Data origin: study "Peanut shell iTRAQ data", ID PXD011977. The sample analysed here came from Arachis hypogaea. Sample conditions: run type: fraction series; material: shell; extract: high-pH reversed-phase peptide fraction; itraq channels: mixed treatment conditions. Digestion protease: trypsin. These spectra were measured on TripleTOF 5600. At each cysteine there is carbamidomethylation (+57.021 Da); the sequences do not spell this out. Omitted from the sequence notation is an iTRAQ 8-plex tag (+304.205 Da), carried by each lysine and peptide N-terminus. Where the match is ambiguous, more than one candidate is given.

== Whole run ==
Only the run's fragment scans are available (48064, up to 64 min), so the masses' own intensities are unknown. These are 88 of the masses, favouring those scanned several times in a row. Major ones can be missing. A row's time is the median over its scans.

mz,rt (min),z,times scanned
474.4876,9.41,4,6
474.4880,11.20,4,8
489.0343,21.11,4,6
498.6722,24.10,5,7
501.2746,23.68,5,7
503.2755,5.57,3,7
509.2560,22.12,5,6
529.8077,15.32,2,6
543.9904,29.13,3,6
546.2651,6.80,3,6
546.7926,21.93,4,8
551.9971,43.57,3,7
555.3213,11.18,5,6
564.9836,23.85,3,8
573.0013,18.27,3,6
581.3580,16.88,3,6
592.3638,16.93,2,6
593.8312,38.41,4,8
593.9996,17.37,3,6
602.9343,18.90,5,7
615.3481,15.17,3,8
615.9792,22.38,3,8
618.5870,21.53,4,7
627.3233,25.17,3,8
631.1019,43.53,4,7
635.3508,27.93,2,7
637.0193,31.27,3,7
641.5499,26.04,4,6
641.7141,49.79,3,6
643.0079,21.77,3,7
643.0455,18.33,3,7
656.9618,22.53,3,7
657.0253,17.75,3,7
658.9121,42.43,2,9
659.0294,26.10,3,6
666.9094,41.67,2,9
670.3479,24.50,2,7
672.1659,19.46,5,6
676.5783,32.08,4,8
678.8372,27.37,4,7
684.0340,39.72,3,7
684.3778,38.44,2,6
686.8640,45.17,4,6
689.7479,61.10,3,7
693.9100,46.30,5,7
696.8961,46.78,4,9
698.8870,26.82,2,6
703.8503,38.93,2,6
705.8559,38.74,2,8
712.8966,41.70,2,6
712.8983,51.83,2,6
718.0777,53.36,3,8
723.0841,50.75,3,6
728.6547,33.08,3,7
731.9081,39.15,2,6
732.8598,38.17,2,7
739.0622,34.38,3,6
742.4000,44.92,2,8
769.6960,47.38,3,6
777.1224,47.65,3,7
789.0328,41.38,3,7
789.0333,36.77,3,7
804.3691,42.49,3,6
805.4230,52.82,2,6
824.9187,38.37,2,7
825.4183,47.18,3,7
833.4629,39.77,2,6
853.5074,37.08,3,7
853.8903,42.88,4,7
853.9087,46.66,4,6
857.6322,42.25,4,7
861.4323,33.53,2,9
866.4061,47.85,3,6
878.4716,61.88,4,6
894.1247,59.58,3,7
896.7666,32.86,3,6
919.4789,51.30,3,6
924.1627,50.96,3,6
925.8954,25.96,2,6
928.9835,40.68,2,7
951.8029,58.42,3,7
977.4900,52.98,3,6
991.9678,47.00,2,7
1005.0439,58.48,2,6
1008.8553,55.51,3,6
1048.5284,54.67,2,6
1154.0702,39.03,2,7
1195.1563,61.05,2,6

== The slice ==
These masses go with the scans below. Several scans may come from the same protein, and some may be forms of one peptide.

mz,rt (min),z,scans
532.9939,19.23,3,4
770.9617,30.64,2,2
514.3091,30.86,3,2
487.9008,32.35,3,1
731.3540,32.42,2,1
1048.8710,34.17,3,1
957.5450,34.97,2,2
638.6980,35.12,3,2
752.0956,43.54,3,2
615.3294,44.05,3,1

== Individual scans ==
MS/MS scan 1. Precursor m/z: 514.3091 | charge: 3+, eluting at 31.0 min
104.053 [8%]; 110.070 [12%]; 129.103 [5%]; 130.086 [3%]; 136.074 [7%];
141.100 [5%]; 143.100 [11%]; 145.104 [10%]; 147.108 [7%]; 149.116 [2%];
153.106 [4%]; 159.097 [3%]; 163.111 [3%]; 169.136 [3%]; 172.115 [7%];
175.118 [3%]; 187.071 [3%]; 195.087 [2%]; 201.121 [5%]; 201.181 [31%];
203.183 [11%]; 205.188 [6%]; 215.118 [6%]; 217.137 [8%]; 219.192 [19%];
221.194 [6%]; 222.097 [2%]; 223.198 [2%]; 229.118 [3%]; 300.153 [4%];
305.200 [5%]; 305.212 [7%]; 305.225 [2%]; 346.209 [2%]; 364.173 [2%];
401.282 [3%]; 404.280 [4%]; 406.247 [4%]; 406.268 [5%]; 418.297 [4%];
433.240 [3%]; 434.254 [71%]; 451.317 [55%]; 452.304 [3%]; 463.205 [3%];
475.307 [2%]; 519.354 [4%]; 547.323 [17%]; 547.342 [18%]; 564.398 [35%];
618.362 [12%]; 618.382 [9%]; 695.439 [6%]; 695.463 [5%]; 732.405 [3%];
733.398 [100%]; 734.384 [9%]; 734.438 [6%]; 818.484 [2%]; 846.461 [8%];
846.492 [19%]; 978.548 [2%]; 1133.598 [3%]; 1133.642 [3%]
Explained peaks: 451.317 y1 +K; 564.398 y2 +L; 695.439 y3 +M; 434.254 b1 +E; 547.342 b2 +I; 618.382 b3 +A; 733.398 b4 +D; 846.492 b5 +I; 406.268 a1; 519.354 a2; 187.071 internal AD; 201.121 internal DI-CO; 229.118 internal DI; 300.153 internal IAD; 104.053 immonium M; 305.212 cleaved tag
Peptide: EIADIMLK
How sure: confident
Competing matches: none close
From: Clp R domain-containing protein (Ahy_A08g041178, A0A445C1V2)

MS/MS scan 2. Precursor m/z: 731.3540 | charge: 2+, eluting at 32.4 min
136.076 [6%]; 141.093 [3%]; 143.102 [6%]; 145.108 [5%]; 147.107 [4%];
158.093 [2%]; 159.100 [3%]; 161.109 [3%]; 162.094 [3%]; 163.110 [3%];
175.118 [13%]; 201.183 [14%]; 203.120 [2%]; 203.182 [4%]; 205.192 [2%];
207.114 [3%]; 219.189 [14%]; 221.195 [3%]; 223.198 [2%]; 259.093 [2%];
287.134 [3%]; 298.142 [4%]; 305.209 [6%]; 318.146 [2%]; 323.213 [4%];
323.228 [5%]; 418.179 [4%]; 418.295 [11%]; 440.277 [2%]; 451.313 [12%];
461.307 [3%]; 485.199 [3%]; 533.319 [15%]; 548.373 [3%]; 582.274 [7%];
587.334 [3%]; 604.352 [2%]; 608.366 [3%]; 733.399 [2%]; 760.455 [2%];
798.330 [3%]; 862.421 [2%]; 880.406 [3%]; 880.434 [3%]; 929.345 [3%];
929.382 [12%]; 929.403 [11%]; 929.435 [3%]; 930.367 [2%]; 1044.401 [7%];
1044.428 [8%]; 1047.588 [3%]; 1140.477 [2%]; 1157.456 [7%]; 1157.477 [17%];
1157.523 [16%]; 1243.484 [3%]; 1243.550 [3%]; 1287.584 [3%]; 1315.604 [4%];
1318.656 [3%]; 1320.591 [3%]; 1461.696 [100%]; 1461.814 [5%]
Explained peaks: 175.118 y1 +R; 582.274 y4 +FME; 929.382 y7 +MSE; 1044.401 y8 +D; 418.295 b1 +L; 533.319 b2 +D; 880.434 b5 +MSE; 1287.584 b8 +FME; 158.093 y1-NH3; 287.134 y2-NH3; 862.421 b5-H2O; 1461.696 parent; 305.209 cleaved tag
Peptide: LDMSEFMER
How sure: confident
Competing matches: none close
From: Clp R domain-containing protein (Ahy_A08g041178, A0A445C1V2)

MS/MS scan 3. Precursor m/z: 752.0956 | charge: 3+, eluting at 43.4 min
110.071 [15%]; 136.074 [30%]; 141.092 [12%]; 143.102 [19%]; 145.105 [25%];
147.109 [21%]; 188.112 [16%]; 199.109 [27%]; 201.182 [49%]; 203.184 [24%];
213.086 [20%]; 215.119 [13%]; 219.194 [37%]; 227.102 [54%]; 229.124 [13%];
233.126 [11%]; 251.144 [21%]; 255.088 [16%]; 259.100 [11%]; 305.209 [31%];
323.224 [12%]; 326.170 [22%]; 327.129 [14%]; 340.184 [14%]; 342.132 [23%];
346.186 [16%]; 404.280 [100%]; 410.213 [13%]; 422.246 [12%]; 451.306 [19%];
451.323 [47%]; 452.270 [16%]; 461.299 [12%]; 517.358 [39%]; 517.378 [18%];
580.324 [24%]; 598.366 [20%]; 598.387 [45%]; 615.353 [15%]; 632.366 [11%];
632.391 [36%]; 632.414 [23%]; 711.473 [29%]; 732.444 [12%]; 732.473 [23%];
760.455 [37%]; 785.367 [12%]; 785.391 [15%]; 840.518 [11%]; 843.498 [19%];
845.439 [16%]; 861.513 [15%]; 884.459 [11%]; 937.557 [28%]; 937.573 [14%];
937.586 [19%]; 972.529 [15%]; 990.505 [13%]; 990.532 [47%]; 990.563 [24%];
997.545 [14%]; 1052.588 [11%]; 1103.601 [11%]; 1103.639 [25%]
Explained peaks: 451.323 y1 +K; 598.387 y2 +F; 711.473 y3 +I; 840.518 y4 +E; 937.573 y5 +P; 1052.588 y6 +D; 404.280 b1 +V; 517.358 b2 +L; 632.391 b3 +D; 760.455 b4 +Q; 861.513 b5 +T; 990.532 b6 +E; 1103.639 b7 +L; 843.498 b5-H2O; 972.529 b6-H2O; 342.132 internal DPE
Peptide: VLDQTELVDPEIFK
How sure: confident
Competing matches: none close
From: Multicopper oxidase (Ahy_B09g099950, A0A444XV81)

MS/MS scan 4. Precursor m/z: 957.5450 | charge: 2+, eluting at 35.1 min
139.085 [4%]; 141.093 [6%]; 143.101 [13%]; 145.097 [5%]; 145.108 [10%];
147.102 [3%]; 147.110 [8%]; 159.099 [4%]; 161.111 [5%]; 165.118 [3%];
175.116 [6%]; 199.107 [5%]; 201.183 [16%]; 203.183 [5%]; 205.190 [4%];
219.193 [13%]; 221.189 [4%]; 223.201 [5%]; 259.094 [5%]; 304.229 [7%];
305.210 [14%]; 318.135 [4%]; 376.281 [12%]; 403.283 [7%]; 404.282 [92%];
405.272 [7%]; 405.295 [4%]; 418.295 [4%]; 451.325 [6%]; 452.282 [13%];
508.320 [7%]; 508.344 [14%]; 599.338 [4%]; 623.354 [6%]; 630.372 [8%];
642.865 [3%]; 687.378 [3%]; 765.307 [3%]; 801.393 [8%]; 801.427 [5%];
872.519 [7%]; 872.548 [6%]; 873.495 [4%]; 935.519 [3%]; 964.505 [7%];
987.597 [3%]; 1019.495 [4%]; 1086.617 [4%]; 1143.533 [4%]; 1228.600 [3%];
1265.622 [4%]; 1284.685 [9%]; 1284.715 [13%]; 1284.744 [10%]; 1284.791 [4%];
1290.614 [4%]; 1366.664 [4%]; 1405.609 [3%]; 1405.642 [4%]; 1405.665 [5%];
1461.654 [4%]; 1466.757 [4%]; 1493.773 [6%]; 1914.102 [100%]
Explained peaks: 175.116 y1 +R; 872.519 y7; 1086.617 y9 +VD; 1284.715 y11 +PT; 642.865 y11^2+; 404.282 b1 +V; 630.372 b3 +PE; 1493.773 y13-NH3; 376.281 a1
Peptide: VPEPTVDETIQILR
How sure: fairly confident
Competing matches: none close
From: a variant or close relative of Clp R domain-containing protein (Ahy_A08g041178, A0A445C1V2)

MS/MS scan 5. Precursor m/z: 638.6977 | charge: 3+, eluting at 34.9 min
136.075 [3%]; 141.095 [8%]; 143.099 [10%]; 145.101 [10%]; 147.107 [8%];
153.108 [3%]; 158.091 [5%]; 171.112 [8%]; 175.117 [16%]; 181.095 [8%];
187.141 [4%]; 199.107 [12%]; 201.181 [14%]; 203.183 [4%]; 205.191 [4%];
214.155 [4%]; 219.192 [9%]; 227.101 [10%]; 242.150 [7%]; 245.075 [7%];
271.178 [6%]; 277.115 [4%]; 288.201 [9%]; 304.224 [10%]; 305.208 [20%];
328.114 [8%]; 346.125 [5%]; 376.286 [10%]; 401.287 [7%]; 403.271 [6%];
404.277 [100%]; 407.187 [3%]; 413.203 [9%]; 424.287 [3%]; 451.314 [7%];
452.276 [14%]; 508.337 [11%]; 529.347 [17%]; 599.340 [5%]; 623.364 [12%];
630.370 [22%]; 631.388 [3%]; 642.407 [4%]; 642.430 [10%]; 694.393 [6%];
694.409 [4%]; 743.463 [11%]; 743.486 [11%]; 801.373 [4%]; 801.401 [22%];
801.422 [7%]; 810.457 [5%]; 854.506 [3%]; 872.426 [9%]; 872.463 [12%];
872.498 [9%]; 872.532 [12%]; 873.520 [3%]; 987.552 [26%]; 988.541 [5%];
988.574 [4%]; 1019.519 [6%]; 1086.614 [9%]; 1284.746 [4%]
The same neutral mass as scan 4, in a different charge state and at about the same time. Recurring here: that scan's b1, b3, y1, y7 and y9.
Explained peaks: 175.117 y1 +R; 288.201 y2 +L; 401.287 y3 +I; 529.347 y4 +Q; 642.430 y5 +I; 743.486 y6 +T; 872.532 y7 +E; 987.552 y8 +D; 1086.614 y9 +V; 404.277 b1 +V; 630.370 b3 +PE; 158.091 y1-NH3; 271.178 y2-NH3; 854.506 y7-H2O; 810.457 b5-H2O; 376.286 a1; 171.112 internal PT-CO; 181.095 internal PT-H2O; 199.107 internal PT; 214.155 internal IQ-CO; 227.101 internal PE; 242.150 internal IQ; 245.075 internal DE; 328.114 internal DET-H2O; 346.125 internal DET; 413.203 internal PTVD
Peptide: VPEPTVDETIQILR
How sure: confident
Competing matches: none close
From: a variant or close relative of Clp R domain-containing protein (Ahy_A08g041178, A0A445C1V2)

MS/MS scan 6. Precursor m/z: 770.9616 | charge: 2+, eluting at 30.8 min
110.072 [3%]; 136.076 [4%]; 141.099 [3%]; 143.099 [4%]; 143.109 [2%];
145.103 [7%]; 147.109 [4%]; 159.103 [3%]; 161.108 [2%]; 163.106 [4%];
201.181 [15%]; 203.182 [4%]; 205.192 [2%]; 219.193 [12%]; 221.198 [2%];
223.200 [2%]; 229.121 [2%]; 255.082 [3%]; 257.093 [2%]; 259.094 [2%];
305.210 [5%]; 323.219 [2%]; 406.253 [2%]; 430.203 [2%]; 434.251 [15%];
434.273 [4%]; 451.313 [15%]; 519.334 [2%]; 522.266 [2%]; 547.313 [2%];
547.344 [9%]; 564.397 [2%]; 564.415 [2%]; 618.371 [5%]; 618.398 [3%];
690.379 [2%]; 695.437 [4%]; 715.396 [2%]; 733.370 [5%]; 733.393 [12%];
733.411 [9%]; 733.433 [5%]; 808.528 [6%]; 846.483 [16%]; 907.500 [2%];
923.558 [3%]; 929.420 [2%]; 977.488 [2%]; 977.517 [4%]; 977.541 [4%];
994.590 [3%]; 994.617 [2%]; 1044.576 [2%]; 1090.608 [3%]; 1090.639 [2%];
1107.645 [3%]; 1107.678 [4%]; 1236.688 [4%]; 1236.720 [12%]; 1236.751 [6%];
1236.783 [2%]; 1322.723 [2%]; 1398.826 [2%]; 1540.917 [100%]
The same neutral mass as scan 1, in a different charge state and at about the same time. Shared peaks include that scan's b1, b2, b3, b4, b5, y1, y2 and y3.
Explained peaks: 451.313 y1 +K; 564.397 y2 +L; 695.437 y3 +M; 808.528 y4 +I; 923.558 y5 +D; 994.590 y6 +A; 1107.678 y7 +I; 434.251 b1 +E; 547.344 b2 +I; 618.371 b3 +A; 733.411 b4 +D; 846.483 b5 +I; 977.517 b6 +M; 1090.608 b7 +L; 1090.639 y7-NH3; 715.396 b4-H2O; 406.253 a1; 1540.917 parent; 305.210 cleaved tag
Peptide: EIADIMLK
How sure: confident
Competing matches: none close
From: Clp R domain-containing protein (Ahy_A08g041178, A0A445C1V2)

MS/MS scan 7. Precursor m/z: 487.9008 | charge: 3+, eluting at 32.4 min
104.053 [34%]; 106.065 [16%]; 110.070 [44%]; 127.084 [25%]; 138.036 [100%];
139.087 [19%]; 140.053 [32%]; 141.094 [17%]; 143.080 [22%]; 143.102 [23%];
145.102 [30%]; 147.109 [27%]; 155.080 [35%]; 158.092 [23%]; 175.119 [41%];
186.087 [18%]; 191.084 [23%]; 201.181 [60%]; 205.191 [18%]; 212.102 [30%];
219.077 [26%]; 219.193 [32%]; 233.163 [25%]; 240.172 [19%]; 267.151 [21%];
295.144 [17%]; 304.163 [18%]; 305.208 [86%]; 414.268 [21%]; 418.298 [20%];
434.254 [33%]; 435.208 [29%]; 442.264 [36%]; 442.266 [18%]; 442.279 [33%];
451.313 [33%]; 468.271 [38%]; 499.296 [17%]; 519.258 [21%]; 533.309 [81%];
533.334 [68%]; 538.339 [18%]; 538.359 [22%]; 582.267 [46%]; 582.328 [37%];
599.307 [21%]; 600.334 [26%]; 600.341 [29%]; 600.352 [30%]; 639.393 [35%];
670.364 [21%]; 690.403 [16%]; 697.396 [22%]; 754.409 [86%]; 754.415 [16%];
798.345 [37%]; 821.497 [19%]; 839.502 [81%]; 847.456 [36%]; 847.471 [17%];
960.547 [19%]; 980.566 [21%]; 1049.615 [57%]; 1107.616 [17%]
The same neutral mass as scan 2, at another charge and at about the same time. Recurring here: that scan's b1, y1 and y4.
Explained peaks: 175.119 y1 +R; 304.163 y2 +E; 435.208 y3 +M; 582.267 y4 +F; 798.345 y6 +SE; 418.298 b1 +L; 533.334 b2 +D; 158.092 y1-NH3; 104.053 immonium M
Peptide: LDMSEFMER
How sure: confident
Competing matches: none close
From: Clp R domain-containing protein (Ahy_A08g041178, A0A445C1V2)

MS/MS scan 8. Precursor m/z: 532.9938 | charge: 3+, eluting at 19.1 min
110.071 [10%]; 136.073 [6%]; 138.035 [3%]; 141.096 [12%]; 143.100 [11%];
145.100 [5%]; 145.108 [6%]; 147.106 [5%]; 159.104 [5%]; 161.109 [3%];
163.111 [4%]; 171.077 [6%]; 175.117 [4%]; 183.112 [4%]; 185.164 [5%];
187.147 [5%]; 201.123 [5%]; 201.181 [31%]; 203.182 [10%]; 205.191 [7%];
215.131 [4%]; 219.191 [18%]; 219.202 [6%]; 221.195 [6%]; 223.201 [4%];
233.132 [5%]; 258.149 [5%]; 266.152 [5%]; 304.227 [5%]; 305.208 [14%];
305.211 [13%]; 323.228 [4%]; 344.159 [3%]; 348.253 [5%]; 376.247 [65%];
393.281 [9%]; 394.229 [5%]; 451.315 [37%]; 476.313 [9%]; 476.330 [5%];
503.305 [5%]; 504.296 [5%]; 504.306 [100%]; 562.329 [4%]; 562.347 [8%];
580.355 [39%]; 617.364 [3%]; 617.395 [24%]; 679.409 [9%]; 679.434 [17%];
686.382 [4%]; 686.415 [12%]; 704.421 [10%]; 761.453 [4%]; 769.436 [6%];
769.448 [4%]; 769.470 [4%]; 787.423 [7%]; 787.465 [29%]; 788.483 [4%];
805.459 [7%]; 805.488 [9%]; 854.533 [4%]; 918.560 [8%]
Explained peaks: 451.315 y1 +K; 580.355 y2 +E; 679.434 y3 +V; 376.247 b1 +A; 504.306 b2 +Q; 617.395 b3 +I; 704.421 b4 +S; 805.459 b5 +T; 918.560 b6 +L; 562.347 y2-H2O; 686.415 b4-H2O; 787.465 b5-H2O; 348.253 a1; 476.313 a2; 183.112 internal IS-H2O; 201.123 internal IS; 305.211 cleaved tag
Peptide: AQISTLVEK
How sure: confident
Competing matches: none close
From: Clp R domain-containing protein (Ahy_A08g041178, A0A445C1V2)

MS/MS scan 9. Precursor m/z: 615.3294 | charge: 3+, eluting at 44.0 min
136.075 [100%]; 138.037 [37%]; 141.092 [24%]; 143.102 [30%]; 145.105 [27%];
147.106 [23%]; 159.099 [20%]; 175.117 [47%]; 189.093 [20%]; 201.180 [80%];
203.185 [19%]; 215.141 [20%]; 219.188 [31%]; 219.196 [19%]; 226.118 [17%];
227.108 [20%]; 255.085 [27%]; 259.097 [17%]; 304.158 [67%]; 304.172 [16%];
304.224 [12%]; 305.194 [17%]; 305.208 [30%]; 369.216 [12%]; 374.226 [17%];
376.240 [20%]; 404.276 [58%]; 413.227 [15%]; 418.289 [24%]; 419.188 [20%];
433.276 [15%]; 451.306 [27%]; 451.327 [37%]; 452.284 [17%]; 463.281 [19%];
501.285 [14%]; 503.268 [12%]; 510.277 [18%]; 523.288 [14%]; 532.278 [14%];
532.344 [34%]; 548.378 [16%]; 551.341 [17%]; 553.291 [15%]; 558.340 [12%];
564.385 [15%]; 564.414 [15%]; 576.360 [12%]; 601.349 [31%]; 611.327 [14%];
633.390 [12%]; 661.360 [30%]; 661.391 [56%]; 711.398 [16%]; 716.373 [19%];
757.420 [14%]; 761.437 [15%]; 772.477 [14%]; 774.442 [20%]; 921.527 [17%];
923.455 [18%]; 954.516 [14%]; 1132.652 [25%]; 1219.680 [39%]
Explained peaks: 175.117 y1 +R; 304.158 y2 +E; 419.188 y3 +N[Deamidated]; 532.278 y4 +I; 923.455 y7 +VYE; 404.276 b1 +V; 532.344 b2 +Q; 661.391 b3 +E; 921.527 b5 +LF; 633.390 a3; 523.288 internal LFVY; 136.075 immonium Y
Peptide: VQELFVYEIN[Deamidated]ER
How sure: confident
Competing matches: none close
From: allene-oxide cyclase (Ahy_B05g076496, A0A444Z3D7)

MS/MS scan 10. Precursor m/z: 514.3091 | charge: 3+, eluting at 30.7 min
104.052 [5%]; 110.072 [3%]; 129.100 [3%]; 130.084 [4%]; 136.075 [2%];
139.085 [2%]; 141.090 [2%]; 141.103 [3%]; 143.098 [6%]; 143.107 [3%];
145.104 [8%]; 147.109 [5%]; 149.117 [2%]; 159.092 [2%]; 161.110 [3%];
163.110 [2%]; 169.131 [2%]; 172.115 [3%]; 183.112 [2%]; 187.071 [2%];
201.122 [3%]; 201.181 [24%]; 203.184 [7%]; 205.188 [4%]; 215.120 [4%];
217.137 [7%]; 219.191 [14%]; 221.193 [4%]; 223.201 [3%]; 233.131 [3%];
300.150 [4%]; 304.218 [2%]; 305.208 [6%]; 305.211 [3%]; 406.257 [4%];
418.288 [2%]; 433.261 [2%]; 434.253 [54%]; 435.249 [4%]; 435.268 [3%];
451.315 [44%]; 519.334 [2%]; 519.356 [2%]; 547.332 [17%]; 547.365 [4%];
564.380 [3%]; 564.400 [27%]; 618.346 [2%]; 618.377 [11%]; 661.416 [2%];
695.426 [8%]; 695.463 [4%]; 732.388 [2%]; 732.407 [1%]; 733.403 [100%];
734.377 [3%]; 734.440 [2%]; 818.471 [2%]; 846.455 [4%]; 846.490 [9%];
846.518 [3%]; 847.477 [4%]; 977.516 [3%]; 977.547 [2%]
The same precursor as scan 1 and at about the same time. Recurring here: scan 1's b1, b2, b3, b4, b5, y1 and y2.
Explained peaks: 451.315 y1 +K; 564.400 y2 +L; 434.253 b1 +E; 547.332 b2 +I; 618.377 b3 +A; 733.403 b4 +D; 846.490 b5 +I; 977.516 b6 +M; 977.547 y6-NH3; 406.257 a1; 519.334 a2; 187.071 internal AD; 104.052 immonium M; 305.211 cleaved tag
Peptide: EIADIMLK
How sure: confident
Competing matches: none close
From: Clp R domain-containing protein (Ahy_A08g041178, A0A445C1V2)

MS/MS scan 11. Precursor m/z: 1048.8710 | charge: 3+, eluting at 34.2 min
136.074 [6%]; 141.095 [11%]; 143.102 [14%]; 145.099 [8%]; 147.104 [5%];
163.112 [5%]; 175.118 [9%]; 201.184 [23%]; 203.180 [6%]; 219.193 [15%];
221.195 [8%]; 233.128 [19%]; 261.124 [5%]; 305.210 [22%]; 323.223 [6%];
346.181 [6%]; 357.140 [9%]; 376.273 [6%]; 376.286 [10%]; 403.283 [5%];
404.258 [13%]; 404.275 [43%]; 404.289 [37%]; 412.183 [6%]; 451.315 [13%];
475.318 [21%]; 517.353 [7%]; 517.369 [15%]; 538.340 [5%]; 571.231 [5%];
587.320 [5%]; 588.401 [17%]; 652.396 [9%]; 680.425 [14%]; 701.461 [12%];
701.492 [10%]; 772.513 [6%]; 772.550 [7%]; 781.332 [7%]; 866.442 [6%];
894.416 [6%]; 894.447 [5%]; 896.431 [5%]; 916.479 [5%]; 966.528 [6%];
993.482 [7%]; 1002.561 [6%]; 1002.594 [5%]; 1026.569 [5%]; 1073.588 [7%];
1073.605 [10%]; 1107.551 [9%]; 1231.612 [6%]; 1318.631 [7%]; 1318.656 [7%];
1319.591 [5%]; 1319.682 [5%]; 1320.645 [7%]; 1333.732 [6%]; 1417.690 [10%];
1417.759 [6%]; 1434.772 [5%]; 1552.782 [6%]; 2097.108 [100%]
Explained peaks: 451.315 y1 +K; 538.340 y2 +S; 652.396 y3 +N; 966.528 y6 +NEA; 1552.782 y12; 404.275 b1 +V; 475.318 b2 +A; 588.401 b3 +I; 701.492 b4 +L; 772.513 b5 +A; 376.286 a1; 357.140 internal PSGD; 136.074 immonium Y; 305.210 cleaved tag
Peptide: VAILANDAPYPYPSGDMVNEANSK
How sure: fairly confident
Competing matches: none close
From: Multicopper oxidase (Ahy_B09g099950, A0A444XV81)
Further peaks fit a co-eluting peptide: VLYVSGEESLEQIGNR [z=2] - 175.118 y1; 346.181 y3; 680.425 b3; 916.479 y8; 1417.690 y13

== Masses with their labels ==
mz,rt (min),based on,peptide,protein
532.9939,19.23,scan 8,AQISTLVEK,Clp R domain-containing protein (A0A445C1V2)
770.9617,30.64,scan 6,EIADIMLK,Clp R domain-containing protein (A0A445C1V2)
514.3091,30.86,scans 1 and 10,EIADIMLK,Clp R domain-containing protein (A0A445C1V2)
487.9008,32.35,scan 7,LDMSEFMER,Clp R domain-containing protein (A0A445C1V2)
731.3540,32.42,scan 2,LDMSEFMER,Clp R domain-containing protein (A0A445C1V2)
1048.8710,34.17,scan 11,VAILANDAPYPYPSGDMVNEANSK,Multicopper oxidase (A0A444XV81)
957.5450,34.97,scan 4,VPEPTVDETIQILR,a variant or close relative of Clp R domain-containing protein (A0A445C1V2)
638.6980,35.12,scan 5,VPEPTVDETIQILR,a variant or close relative of Clp R domain-containing protein (A0A445C1V2)
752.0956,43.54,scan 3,VLDQTELVDPEIFK,Multicopper oxidase (A0A444XV81)
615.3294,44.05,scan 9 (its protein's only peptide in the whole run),VQELFVYEIN[Deamidated]ER,allene-oxide cyclase (A0A444Z3D7) (rests on one peptide)

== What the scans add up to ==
- Scans 1, 2, 4, 5, 6, 7, 8 and 10: 4 peptides of Clp R domain-containing protein (Ahy_A08g041178, A0A445C1V2) or of its close relatives.
- Scans 3 and 11: 2 peptides of Multicopper oxidase (Ahy_B09g099950, A0A444XV81). These scans cover residues 352-375 and 472-485 of its 576 residues.